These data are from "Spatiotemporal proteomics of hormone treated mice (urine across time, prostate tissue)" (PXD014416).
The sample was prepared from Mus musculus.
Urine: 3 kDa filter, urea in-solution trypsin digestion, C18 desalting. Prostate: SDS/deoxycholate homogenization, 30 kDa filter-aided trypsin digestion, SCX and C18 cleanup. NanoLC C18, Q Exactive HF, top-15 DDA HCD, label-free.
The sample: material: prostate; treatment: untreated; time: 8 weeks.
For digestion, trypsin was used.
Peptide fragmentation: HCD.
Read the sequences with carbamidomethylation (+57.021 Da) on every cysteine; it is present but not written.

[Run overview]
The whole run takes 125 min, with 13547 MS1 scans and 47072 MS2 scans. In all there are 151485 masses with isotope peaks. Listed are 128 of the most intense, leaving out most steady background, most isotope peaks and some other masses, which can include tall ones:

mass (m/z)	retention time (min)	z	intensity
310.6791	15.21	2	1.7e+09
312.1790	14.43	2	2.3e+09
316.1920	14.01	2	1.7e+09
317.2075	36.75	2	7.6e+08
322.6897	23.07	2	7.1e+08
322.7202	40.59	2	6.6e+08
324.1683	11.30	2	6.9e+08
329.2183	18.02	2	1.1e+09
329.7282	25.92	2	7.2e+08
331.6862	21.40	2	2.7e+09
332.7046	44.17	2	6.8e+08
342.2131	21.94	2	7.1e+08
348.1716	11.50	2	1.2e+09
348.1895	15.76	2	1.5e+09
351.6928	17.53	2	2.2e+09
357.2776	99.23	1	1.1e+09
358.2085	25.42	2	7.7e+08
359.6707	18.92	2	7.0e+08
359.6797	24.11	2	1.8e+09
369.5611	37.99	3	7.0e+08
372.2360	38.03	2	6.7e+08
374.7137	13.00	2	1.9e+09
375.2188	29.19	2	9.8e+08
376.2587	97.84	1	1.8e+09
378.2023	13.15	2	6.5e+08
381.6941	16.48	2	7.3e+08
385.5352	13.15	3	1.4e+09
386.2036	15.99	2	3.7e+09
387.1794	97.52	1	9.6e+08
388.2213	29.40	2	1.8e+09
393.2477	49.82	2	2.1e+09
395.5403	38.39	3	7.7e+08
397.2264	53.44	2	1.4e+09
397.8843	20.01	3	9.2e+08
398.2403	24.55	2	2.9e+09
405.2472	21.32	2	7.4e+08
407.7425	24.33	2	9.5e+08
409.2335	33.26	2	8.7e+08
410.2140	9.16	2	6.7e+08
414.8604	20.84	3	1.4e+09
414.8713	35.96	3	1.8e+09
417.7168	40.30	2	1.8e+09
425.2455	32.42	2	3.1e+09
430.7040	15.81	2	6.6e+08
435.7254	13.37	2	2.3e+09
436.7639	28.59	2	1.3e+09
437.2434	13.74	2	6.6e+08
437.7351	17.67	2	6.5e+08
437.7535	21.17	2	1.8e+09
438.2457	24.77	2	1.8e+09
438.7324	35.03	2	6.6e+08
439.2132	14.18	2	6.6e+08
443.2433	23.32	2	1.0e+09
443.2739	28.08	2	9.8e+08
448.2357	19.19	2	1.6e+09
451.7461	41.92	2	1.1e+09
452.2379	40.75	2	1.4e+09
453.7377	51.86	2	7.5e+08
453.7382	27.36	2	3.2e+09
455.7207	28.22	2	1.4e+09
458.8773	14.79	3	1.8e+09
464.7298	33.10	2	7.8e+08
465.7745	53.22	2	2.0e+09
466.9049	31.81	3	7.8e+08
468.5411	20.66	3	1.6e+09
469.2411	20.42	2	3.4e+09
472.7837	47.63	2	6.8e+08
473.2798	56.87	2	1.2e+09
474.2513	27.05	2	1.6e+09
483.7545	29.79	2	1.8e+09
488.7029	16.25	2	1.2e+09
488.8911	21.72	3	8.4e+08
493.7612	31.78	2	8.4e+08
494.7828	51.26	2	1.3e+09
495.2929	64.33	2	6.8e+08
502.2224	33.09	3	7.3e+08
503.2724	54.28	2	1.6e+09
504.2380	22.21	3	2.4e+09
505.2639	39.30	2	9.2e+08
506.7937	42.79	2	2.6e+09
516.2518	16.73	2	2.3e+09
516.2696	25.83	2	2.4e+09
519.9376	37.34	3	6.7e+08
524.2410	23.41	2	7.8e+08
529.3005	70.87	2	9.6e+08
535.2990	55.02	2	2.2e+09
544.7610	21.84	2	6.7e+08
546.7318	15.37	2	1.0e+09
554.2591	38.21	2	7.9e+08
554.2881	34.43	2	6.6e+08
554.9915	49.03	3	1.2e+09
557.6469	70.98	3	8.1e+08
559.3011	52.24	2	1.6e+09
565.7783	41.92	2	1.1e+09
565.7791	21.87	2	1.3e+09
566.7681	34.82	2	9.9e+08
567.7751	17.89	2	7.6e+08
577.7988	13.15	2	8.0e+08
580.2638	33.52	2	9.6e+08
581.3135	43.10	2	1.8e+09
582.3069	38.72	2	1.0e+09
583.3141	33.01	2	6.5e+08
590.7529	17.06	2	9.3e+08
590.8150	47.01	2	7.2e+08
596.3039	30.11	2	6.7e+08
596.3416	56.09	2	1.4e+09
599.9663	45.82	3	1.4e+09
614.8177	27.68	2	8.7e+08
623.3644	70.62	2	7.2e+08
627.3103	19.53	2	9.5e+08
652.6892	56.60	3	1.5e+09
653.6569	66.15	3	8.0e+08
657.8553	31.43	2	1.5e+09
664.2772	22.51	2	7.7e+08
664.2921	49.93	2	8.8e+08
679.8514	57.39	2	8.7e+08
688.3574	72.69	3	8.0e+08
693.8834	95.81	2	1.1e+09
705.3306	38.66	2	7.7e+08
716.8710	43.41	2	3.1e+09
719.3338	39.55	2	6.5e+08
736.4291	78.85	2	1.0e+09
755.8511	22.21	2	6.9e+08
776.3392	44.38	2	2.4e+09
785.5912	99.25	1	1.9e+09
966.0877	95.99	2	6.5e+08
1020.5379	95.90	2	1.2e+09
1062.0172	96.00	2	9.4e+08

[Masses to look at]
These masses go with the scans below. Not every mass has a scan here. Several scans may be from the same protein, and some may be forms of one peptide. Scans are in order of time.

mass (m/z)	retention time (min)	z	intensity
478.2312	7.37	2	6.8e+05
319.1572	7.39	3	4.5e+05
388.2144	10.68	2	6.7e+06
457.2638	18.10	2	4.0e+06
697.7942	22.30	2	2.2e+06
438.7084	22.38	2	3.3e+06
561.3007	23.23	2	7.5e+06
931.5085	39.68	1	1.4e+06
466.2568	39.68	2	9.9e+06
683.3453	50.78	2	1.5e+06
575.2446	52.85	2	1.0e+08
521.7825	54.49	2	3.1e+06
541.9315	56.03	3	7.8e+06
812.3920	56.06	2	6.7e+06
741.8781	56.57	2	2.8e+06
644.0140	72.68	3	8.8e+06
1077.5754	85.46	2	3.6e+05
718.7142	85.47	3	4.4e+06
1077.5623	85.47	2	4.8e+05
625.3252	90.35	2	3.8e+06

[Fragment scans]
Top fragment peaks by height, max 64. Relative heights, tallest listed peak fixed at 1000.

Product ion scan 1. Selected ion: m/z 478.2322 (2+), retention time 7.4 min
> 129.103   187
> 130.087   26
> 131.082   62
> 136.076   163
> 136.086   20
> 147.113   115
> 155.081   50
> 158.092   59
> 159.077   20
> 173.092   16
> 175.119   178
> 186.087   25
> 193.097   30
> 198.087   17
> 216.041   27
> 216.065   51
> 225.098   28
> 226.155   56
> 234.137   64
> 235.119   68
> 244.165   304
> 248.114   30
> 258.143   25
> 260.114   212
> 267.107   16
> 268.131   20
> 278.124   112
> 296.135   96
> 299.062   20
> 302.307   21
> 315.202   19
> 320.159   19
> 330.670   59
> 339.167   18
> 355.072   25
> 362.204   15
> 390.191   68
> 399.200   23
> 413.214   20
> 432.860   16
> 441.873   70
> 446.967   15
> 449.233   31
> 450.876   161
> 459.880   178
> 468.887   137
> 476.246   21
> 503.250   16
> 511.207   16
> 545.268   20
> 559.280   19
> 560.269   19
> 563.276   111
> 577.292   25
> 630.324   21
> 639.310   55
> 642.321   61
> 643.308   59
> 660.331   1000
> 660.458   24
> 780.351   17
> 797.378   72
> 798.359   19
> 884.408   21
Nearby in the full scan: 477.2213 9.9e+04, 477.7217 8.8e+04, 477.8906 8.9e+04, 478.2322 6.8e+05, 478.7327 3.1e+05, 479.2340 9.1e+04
ID: ASHPSTAER (firm)
From: Mannosyl-oligosaccharide glucosidase (Mogs, Q80UM7)
Peak identities: 131.082 is a2, 155.081 is int(TA-H2O), 158.092 is y1-NH3, 159.077 is b2, 173.092 is int(TA), 175.119 is y1, 225.098 is int(SH), 235.119 is int(HP), 278.124 is b3-H2O, 296.135 is b3, 330.670 is y6²⁺, 390.191 is y7-H2O²⁺, 399.200 is y7²⁺, 476.246 is y4, 545.268 is y5-H2O, 563.276 is y5, 642.321 is y6-H2O, 643.308 is y6-NH3, 660.331 is y6, 780.351 is y7-NH3, 797.378 is y7, 884.408 is y8

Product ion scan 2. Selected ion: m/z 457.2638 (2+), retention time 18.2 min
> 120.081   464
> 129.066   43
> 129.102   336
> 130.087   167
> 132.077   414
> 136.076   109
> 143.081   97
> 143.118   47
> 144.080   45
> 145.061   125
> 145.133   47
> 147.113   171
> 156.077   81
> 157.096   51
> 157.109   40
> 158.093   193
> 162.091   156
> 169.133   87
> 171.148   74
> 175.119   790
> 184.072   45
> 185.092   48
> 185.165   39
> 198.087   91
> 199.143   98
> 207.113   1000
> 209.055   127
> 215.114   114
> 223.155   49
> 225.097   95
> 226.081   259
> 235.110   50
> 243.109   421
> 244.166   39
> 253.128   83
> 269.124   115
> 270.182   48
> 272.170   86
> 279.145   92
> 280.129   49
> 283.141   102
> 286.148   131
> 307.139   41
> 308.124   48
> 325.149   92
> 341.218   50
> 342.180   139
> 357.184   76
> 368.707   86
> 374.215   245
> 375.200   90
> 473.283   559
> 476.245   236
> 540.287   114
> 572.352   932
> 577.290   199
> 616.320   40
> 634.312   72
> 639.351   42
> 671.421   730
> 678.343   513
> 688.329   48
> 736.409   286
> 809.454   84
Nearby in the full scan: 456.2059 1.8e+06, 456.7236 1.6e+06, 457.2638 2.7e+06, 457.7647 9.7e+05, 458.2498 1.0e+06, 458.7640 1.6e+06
ID: NQVVVAAGR (firm)
From: Phosphatidylinositol-glycan-specific phospholipase D (Gpld1, O70362)
Peak identities: 129.066 is int(AG), 143.081 is int(AA), 157.109 is y1-H2O, 158.093 is y1-NH3, 171.148 is int(VV-CO), 175.119 is y1, 199.143 is int(VV), 215.114 is a2, 225.097 is b2-H2O, 226.081 is b2-NH3, 243.109 is b2, 270.182 is int(VVA), 286.148 is y3-NH3, 325.149 is b3-NH3, 341.218 is int(VVAA), 342.180 is b3, 357.184 is y4-NH3, 374.215 is y4, 473.283 is y5, 572.352 is y6, 671.421 is y7

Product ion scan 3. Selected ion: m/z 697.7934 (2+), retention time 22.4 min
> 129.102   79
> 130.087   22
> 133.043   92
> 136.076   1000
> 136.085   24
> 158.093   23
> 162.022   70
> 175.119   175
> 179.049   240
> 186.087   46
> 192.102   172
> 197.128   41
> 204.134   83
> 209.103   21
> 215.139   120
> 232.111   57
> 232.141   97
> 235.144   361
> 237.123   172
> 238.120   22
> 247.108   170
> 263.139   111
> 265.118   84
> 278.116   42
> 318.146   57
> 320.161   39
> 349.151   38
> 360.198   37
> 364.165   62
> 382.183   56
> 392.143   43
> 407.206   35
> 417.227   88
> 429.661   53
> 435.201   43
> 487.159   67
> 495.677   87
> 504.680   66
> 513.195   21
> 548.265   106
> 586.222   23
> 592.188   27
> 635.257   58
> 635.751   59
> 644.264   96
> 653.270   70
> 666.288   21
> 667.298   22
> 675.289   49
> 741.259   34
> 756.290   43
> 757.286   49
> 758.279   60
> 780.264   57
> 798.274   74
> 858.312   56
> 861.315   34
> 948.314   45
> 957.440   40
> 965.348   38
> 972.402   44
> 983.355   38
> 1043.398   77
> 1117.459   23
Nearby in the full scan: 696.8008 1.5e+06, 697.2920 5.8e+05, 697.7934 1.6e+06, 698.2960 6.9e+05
ID: YTASPTHAQCVC (good)
From: Amine oxidase (Aoc1l3, Q6WIZ7)
Peak identities: 133.043 is immonium C(cam), 136.076 is immonium Y, 179.049 is y1, 237.123 is a2, 247.108 is b2-H2O, 265.118 is b2, 278.116 is y2, 318.146 is b3-H2O, 407.206 is int(PTHA), 429.661 is y7-NH3²⁺, 957.440 is b9, 972.402 is y8

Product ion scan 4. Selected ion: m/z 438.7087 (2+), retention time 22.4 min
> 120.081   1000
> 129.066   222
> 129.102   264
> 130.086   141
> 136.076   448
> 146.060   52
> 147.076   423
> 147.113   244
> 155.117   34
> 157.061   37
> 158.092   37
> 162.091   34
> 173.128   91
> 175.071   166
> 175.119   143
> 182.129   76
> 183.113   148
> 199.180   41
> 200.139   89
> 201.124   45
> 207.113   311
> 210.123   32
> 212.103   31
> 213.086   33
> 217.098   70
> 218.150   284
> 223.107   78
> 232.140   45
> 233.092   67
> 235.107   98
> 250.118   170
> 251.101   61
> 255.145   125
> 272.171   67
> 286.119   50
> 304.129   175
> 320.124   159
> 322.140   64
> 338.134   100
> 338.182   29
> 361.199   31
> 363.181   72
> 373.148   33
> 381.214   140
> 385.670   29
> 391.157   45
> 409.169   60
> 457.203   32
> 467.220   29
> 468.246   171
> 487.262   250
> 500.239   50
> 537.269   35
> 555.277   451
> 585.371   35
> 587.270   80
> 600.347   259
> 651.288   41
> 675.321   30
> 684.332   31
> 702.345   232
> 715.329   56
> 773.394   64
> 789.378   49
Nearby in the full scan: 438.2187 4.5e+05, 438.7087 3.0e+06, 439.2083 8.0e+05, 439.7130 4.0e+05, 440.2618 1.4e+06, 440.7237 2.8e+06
ID: SSFSSYAK (firm)
From: Amine oxidase (Aoc1l3, Q6WIZ7)
Peak identities: 120.081 is immonium F, 129.102 is y1-H2O, 130.086 is y1-NH3, 136.076 is immonium Y, 147.076 is a2, 147.113 is y1, 157.061 is b2-H2O, 175.071 is b2, 200.139 is y2-H2O, 201.124 is y2-NH3, 207.113 is int(SF-CO), 217.098 is int(SF-H2O), 218.150 is y2, 223.107 is int(SY-CO), 233.092 is int(SY-H2O), 235.107 is int(SF), 251.101 is int(SY), 304.129 is b3-H2O, 320.124 is int(SSY-H2O), 322.140 is b3, 338.134 is int(SSY), 381.214 is y3, 391.157 is b4-H2O, 409.169 is b4, 468.246 is y4, 537.269 is y5-H2O, 555.277 is y5, 684.332 is y6-H2O, 702.345 is y6, 789.378 is y7

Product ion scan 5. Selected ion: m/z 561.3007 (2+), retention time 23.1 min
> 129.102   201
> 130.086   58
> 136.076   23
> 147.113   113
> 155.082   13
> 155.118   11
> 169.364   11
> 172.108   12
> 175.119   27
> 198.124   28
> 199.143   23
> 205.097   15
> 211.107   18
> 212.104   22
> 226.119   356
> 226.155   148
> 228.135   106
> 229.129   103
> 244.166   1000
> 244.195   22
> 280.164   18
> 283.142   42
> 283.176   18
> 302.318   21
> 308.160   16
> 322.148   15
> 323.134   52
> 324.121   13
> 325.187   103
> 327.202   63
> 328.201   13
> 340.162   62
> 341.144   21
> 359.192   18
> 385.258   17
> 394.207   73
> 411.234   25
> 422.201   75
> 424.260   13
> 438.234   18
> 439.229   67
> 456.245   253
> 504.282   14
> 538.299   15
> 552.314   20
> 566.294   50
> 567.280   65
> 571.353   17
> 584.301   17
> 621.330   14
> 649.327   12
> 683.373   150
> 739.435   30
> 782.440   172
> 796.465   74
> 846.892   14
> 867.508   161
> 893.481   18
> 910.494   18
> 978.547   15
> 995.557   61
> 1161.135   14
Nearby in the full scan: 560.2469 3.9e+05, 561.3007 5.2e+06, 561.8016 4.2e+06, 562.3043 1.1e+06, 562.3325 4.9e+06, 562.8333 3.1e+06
ID: GGPQVVQPDPK (firm)
From: Amine oxidase (Aoc1l3, Q6WIZ7)
Peak identities: 129.102 is y1-H2O, 130.086 is y1-NH3, 147.113 is y1, 155.082 is int(GP), 198.124 is int(PQ-CO), 199.143 is int(VV), 212.104 is b3, 226.119 is int(PQ), 226.155 is y2-H2O, 228.135 is int(QV), 244.166 is y2, 283.142 is int(GPQ), 322.148 is b4-H2O, 323.134 is b4-NH3, 325.187 is int(PQV), 327.202 is int(QVV), 340.162 is b4, 341.144 is int(QPD), 359.192 is y3, 411.234 is a5, 422.201 is b5-NH3, 438.234 is y4-H2O, 439.229 is b5, 456.245 is y4, 504.282 is y9²⁺, 538.299 is b6, 552.314 is int(PQVVQ), 566.294 is y5-H2O, 567.280 is y5-NH3, 584.301 is y5, 649.327 is b7-NH3, 683.373 is y6, 782.440 is y7, 893.481 is y8-NH3, 910.494 is y8

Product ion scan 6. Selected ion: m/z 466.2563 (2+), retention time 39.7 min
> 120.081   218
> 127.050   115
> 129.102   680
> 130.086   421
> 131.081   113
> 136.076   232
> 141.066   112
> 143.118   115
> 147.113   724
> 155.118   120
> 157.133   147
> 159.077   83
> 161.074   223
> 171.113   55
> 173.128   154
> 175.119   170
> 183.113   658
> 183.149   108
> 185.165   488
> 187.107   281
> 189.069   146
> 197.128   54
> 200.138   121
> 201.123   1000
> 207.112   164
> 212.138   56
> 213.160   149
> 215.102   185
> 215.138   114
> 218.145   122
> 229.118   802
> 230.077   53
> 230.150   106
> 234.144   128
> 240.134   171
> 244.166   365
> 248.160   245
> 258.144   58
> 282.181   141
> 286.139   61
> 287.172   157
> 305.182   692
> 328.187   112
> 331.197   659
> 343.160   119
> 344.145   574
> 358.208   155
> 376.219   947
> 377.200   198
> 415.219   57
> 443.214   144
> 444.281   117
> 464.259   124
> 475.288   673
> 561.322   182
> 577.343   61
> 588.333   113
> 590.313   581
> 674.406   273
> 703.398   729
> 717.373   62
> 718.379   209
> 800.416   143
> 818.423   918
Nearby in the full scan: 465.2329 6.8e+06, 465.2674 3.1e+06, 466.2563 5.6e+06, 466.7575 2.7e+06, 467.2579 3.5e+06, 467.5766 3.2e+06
ID: IDLDVAGTK (firm)
From: Amine oxidase (Aoc1l3, Q6WIZ7)
Peak identities: 129.102 is y1-H2O, 130.086 is y1-NH3, 131.081 is int(GT-CO), 141.066 is int(GT-H2O), 143.118 is int(VA-CO), 147.113 is y1, 159.077 is int(GT), 171.113 is int(VA), 187.107 is int(DV-CO), 201.123 is a2, 215.102 is int(DV), 229.118 is b2, 230.150 is y2-H2O, 248.160 is y2, 286.139 is int(DVA), 287.172 is y3-H2O, 305.182 is y3, 328.187 is int(LDV), 343.160 is int(DVAG), 344.145 is int(DLD), 358.208 is y4-H2O, 376.219 is y4, 443.214 is int(DLDV), 475.288 is y5, 590.313 is y6, 703.398 is y7, 800.416 is y8-H2O, 818.423 is y8

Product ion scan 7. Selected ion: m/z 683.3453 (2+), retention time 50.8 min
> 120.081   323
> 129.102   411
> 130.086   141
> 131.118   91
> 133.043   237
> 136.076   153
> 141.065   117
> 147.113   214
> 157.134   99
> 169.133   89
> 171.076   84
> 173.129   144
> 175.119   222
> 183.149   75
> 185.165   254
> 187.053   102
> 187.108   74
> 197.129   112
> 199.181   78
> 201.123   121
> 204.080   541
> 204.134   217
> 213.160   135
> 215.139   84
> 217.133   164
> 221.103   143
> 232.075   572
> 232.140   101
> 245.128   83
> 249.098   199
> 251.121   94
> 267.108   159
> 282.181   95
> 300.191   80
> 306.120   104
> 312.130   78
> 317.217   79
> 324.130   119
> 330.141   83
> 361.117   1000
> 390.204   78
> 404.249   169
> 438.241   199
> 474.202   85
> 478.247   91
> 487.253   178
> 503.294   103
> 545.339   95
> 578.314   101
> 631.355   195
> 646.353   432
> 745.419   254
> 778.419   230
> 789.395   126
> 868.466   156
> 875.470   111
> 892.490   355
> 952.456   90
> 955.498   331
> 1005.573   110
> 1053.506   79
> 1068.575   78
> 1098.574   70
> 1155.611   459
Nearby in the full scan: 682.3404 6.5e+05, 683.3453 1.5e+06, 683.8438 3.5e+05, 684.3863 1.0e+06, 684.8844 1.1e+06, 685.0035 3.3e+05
ID: CAEIFVGGQSIGK (firm)
From: Phenylalanine--tRNA ligase beta subunit (Farsb, Q9WUA2)
Peak identities: 120.081 is immonium F, 129.102 is y1-H2O, 130.086 is y1-NH3, 133.043 is a1, 147.113 is y1, 173.129 is int(SI-CO), 187.108 is y2-NH3, 201.123 is int(SI), 204.080 is a2, 204.134 is y2, 232.075 is b2, 300.191 is y3-NH3, 317.217 is y3, 330.141 is int(GGQS), 361.117 is b3, 390.204 is int(EIF), 404.249 is y4, 474.202 is b4, 503.294 is y10²⁺, 646.353 is y7, 745.419 is y8, 875.470 is y9-NH3, 892.490 is y9, 1005.573 is y10

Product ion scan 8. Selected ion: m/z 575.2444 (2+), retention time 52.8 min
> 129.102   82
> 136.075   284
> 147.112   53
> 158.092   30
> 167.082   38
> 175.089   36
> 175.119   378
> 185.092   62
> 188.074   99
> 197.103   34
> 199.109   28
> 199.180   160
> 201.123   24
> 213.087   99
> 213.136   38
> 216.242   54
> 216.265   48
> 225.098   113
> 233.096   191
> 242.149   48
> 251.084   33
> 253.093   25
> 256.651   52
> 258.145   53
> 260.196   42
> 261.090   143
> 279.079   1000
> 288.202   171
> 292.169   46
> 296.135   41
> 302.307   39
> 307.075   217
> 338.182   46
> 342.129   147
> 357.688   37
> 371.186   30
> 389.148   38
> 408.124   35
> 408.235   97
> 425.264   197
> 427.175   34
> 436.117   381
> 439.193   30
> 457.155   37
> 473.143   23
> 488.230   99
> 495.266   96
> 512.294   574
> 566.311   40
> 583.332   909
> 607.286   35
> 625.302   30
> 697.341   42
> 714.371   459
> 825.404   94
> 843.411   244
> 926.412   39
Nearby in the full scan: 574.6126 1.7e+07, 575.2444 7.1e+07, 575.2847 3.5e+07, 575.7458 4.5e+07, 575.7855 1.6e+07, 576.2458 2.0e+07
ID: no reliable match

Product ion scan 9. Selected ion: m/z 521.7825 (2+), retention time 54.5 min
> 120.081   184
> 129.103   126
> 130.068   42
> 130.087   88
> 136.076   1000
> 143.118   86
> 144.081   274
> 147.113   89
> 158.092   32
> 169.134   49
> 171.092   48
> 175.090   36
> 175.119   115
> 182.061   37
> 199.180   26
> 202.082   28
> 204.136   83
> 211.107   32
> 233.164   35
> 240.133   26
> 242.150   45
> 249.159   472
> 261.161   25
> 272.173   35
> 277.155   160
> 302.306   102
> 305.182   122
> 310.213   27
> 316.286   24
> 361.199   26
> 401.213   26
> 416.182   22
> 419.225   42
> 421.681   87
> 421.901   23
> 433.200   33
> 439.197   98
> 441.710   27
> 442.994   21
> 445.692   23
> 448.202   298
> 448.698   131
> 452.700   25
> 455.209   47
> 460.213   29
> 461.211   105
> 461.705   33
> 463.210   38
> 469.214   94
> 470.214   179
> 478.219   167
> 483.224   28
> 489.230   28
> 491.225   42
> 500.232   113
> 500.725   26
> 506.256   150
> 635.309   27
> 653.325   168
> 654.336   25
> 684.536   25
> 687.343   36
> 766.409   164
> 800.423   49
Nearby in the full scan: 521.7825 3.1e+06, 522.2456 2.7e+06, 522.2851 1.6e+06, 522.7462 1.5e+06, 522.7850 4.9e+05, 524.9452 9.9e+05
ID: YLLFSNTGK (firm)
From: Amine oxidase (Aoc1l3, Q6WIZ7)
Peak identities: 120.081 is immonium F, 129.103 is y1-H2O, 130.087 is y1-NH3, 136.076 is immonium Y, 147.113 is y1, 202.082 is int(SN), 204.136 is y2, 233.164 is int(LF-CO), 249.159 is a2, 261.161 is int(LF), 277.155 is b2, 305.182 is y3, 401.213 is y4-H2O, 419.225 is y4, 489.230 is y5-NH3, 506.256 is y5, 635.309 is y6-H2O, 653.325 is y6, 766.409 is y7

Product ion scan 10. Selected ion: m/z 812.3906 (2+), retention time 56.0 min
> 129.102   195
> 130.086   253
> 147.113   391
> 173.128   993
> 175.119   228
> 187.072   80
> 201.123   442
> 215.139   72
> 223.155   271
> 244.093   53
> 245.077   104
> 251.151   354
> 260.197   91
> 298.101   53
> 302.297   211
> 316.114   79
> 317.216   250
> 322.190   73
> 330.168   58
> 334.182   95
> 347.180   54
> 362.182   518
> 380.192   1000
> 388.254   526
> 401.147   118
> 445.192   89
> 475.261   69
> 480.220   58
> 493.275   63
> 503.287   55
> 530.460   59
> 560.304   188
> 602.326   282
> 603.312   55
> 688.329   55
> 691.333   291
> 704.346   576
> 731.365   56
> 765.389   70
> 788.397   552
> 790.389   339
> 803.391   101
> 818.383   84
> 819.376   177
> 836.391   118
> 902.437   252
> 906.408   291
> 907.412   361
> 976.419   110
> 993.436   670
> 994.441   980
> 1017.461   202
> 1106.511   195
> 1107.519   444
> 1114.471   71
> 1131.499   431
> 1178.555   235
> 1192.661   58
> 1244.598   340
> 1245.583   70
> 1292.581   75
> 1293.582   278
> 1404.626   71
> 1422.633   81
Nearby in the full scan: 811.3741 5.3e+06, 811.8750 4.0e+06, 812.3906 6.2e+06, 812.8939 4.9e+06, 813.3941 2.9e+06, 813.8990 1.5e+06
ID: ELHLNDNPMGDAGLK (firm)
From: Ribonuclease inhibitor (Rnh1, Q91VI7)
Peak identities: 129.102 is y1-H2O, 130.086 is y1-NH3, 147.113 is y1, 187.072 is int(DA), 215.139 is a2, 223.155 is int(LH-CO), 244.093 is int(GDA), 251.151 is int(LH), 260.197 is y2, 317.216 is y3, 362.182 is b3-H2O, 380.192 is b3, 388.254 is y4, 401.147 is int(PMGD), 475.261 is b4-H2O, 480.220 is int(HLND), 493.275 is b4, 503.287 is y5, 560.304 is y6, 691.333 is y7, 704.346 is b6-H2O, 788.397 is y8, 803.391 is precursor-H2O²⁺, 818.383 is b7-H2O, 819.376 is b7-NH3, 836.391 is b7, 902.437 is y9, 1017.461 is y10, 1114.471 is y11-NH3, 1131.499 is y11, 1244.598 is y12

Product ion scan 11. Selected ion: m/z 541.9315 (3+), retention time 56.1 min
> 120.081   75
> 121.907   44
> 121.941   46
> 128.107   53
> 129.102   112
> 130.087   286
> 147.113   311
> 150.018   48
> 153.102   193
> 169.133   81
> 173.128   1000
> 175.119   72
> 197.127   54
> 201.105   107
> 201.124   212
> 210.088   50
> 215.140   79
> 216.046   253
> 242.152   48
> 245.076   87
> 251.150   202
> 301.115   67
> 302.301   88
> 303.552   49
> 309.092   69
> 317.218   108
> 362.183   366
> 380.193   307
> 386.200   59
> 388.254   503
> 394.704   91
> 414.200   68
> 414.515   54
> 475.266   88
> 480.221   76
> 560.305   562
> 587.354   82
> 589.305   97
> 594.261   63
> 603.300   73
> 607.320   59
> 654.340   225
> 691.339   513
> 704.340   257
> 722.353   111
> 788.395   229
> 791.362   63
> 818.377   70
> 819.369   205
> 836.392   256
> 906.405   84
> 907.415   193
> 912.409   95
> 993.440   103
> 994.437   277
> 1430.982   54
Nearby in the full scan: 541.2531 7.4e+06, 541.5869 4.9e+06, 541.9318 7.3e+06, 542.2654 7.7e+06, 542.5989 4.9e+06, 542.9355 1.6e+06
The same neutral mass as scan 10, at another charge and at about the same time. The peaks in common include that scan's b3, b7, y1, y3, y4, y6, y7 and y8.
ID: ELHLNDNPMGDAGLK (firm)
From: Ribonuclease inhibitor (Rnh1, Q91VI7)
Peak identities: 129.102 is y1-H2O, 130.087 is y1-NH3, 147.113 is y1, 215.140 is a2, 242.152 is int(AGL), 251.150 is int(LH), 301.115 is int(GDAG), 317.218 is y3, 362.183 is b3-H2O, 380.193 is b3, 388.254 is y4, 394.704 is y8²⁺, 475.266 is b4-H2O, 480.221 is int(HLND), 560.305 is y6, 589.305 is b5-H2O, 607.320 is b5, 691.339 is y7, 704.340 is b6-H2O, 722.353 is b6, 788.395 is y8, 818.377 is b7-H2O, 819.369 is b7-NH3, 836.392 is b7

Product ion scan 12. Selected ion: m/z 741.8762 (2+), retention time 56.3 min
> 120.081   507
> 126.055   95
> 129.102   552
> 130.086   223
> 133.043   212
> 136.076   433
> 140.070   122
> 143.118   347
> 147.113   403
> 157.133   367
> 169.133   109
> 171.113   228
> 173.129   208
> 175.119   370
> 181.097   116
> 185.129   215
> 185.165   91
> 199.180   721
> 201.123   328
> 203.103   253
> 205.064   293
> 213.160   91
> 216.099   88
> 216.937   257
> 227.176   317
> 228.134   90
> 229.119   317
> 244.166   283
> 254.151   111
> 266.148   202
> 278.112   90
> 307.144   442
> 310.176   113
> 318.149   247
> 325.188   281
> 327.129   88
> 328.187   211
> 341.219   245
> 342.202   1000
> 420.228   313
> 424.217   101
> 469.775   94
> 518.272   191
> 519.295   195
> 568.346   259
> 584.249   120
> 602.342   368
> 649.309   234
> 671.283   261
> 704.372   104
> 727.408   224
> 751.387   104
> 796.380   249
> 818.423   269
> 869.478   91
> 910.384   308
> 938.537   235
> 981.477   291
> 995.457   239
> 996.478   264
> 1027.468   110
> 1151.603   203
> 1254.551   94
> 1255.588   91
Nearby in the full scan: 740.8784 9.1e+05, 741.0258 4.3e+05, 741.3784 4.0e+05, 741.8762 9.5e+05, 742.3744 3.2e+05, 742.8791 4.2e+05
ID: ALM(+15.99)GLYNGQVLCK (firm)
From: Trifunctional enzyme subunit alpha, mitochondrial (Hadha, Q8BMS1)
Peak identities: 129.102 is y1-H2O, 130.086 is y1-NH3, 133.043 is immonium C(cam), 136.076 is immonium Y, 147.113 is y1, 157.133 is a2, 185.129 is b2, 307.144 is y2, 318.149 is int(LM(+15.99)G), 325.188 is b4-CH4SO, 341.219 is int(QVL), 420.228 is y3, 519.295 is y4, 704.372 is y6, 818.423 is y7, 981.477 is y8, 1151.603 is y10

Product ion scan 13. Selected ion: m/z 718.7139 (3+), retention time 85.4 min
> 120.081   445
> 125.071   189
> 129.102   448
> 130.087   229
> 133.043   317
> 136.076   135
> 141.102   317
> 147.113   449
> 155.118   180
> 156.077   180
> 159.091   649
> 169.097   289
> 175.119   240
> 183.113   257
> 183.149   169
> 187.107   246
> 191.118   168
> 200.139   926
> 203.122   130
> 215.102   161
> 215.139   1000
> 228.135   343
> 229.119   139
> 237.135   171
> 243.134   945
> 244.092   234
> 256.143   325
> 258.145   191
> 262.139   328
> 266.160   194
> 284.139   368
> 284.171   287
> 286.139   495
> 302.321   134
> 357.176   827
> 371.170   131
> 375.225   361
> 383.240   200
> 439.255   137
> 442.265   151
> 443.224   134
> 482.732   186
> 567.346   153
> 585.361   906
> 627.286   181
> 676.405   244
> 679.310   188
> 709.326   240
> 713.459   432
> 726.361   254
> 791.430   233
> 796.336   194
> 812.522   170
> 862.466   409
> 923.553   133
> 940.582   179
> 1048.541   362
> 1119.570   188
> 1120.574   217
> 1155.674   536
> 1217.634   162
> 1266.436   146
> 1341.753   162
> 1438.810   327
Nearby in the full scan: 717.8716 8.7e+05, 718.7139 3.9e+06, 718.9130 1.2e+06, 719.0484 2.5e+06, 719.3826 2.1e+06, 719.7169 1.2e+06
ID: LENIMDPWSQQVKPILDK (firm)
From: Amine oxidase (Aoc1l3, Q6WIZ7)
Peak identities: 129.102 is y1-H2O, 130.087 is y1-NH3, 147.113 is y1, 159.091 is immonium W, 200.139 is int(NI-CO), 215.139 is a2, 228.135 is int(NI), 229.119 is int(LD), 243.134 is b2, 244.092 is int(EN), 256.143 is int(PW-CO), 262.139 is y2, 284.139 is int(PW), 357.176 is b3, 371.170 is int(PWS), 375.225 is y3, 439.255 is int(PILD), 443.224 is int(SQQV), 567.346 is y5-H2O, 585.361 is y5, 627.286 is int(PWSQQ), 713.459 is y6, 726.361 is int(PWSQQV), 812.522 is y7, 923.553 is y8-NH3, 940.582 is y8, 1155.674 is y10, 1341.753 is y11, 1438.810 is y12

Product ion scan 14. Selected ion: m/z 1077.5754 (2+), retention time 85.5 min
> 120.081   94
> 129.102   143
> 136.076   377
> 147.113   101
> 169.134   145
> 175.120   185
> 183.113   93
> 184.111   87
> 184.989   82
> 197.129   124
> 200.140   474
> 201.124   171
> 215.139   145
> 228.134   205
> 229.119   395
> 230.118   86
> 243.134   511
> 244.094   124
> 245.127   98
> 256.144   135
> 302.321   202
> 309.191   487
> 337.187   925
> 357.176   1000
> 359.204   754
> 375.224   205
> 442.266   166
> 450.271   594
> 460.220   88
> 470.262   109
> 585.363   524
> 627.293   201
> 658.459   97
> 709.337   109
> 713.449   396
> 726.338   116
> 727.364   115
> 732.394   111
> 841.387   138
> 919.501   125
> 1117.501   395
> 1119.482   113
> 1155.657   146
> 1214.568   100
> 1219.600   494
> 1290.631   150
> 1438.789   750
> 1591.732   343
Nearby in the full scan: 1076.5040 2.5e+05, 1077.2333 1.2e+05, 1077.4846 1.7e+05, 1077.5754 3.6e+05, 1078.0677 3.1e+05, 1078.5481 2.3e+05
The same neutral mass as scan 13, in a different charge state and at about the same time. Recurring here: scan 13's b2, b3, y1, y3, y5, y6, y10 and y12.
ID: LENIMDPWSQQVKPILDK (good)
From: Amine oxidase (Aoc1l3, Q6WIZ7)
Peak identities: 129.102 is y1-H2O, 147.113 is y1, 215.139 is a2, 243.134 is b2, 357.176 is b3, 375.224 is y3, 442.266 is a4, 470.262 is b4, 585.363 is y5, 627.293 is int(PWSQQ), 713.449 is y6, 1155.657 is y10, 1214.568 is b10, 1438.789 is y12

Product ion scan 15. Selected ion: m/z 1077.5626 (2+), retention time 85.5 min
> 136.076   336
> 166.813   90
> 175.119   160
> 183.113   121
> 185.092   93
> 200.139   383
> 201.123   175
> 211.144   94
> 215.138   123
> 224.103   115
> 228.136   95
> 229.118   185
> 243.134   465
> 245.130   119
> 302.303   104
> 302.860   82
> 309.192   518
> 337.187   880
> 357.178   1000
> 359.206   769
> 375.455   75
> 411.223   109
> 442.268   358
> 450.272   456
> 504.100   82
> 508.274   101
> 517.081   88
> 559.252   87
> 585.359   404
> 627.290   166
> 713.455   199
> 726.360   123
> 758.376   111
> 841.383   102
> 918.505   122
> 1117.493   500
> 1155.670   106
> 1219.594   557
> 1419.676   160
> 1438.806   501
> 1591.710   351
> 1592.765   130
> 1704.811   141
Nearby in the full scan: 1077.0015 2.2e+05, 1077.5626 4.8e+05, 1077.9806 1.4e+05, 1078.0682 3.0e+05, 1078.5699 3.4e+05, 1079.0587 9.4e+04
Same neutral mass as scan 13, at another charge and at about the same time. Shared peaks include that scan's b2, b3, y5, y6, y10 and y12.
ID: LENIMDPWSQQVKPILDK (good)
From: Amine oxidase (Aoc1l3, Q6WIZ7)
Peak identities: 215.138 is a2, 243.134 is b2, 357.178 is b3, 585.359 is y5, 627.290 is int(PWSQQ), 713.455 is y6, 726.360 is int(PWSQQV), 1155.670 is y10, 1438.806 is y12

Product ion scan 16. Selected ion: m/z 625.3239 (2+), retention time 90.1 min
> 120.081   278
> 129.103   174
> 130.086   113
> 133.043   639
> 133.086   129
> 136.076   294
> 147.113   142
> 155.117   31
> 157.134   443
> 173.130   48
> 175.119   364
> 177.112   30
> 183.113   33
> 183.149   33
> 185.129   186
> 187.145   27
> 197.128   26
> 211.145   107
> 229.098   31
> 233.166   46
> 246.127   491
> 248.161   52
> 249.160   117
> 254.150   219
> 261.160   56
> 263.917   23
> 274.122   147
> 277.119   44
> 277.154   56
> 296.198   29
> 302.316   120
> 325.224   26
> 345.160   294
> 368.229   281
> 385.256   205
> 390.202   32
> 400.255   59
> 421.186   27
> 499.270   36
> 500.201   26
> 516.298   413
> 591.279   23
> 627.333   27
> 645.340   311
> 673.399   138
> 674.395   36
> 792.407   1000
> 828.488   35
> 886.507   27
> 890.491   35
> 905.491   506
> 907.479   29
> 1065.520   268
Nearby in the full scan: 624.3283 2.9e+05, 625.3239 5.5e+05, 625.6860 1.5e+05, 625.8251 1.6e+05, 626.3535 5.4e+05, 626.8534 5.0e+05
ID: ALCIFEMPLR (firm)
From: Amine oxidase (Aoc1l3, Q6WIZ7)
Peak identities: 120.081 is immonium F, 133.043 is immonium C(cam), 157.134 is a2, 175.119 is y1, 183.149 is int(PL-CO), 185.129 is b2, 211.145 is int(PL), 233.166 is int(IF-CO), 246.127 is int(LC-CO), 261.160 is int(IF), 274.122 is int(LC), 277.119 is int(FE), 345.160 is b3, 368.229 is y3-NH3, 385.256 is y3, 390.202 is int(IFE), 499.270 is y4-NH3, 516.298 is y4, 627.333 is y5-H2O, 645.340 is y5, 792.407 is y6, 905.491 is y7, 1065.520 is y8

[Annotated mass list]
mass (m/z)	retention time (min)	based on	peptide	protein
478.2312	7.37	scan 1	ASHPSTAER	Mogs
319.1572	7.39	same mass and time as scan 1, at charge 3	ASHPSTAER	Mogs
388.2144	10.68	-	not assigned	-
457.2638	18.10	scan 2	NQVVVAAGR	Gpld1
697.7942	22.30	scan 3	YTASPTHAQCVC	Aoc1l3
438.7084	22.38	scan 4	SSFSSYAK	Aoc1l3
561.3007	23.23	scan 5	GGPQVVQPDPK	Aoc1l3
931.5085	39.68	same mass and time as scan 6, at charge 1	IDLDVAGTK	Aoc1l3
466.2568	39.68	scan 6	IDLDVAGTK	Aoc1l3
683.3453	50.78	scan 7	CAEIFVGGQSIGK	Farsb
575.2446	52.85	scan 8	not assigned	-
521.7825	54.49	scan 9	YLLFSNTGK	Aoc1l3
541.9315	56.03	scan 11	ELHLNDNPMGDAGLK	Rnh1
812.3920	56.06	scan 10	ELHLNDNPMGDAGLK	Rnh1
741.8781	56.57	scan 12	ALM(+15.99)GLYNGQVLCK	Hadha
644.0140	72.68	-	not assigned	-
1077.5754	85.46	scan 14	LENIMDPWSQQVKPILDK	Aoc1l3
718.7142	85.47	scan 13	LENIMDPWSQQVKPILDK	Aoc1l3
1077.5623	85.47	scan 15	LENIMDPWSQQVKPILDK	Aoc1l3
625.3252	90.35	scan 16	ALCIFEMPLR	Aoc1l3

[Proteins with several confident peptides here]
- Scans 3, 4, 5, 6, 9, 13, 14, 15 and 16: 7 peptides of Amine oxidase (Aoc1l3, Q6WIZ7). These scans cover residues 352-362, 523-532, 541-548, 622-630, 640-657, 677-685 and 809-820 of its 820 residues.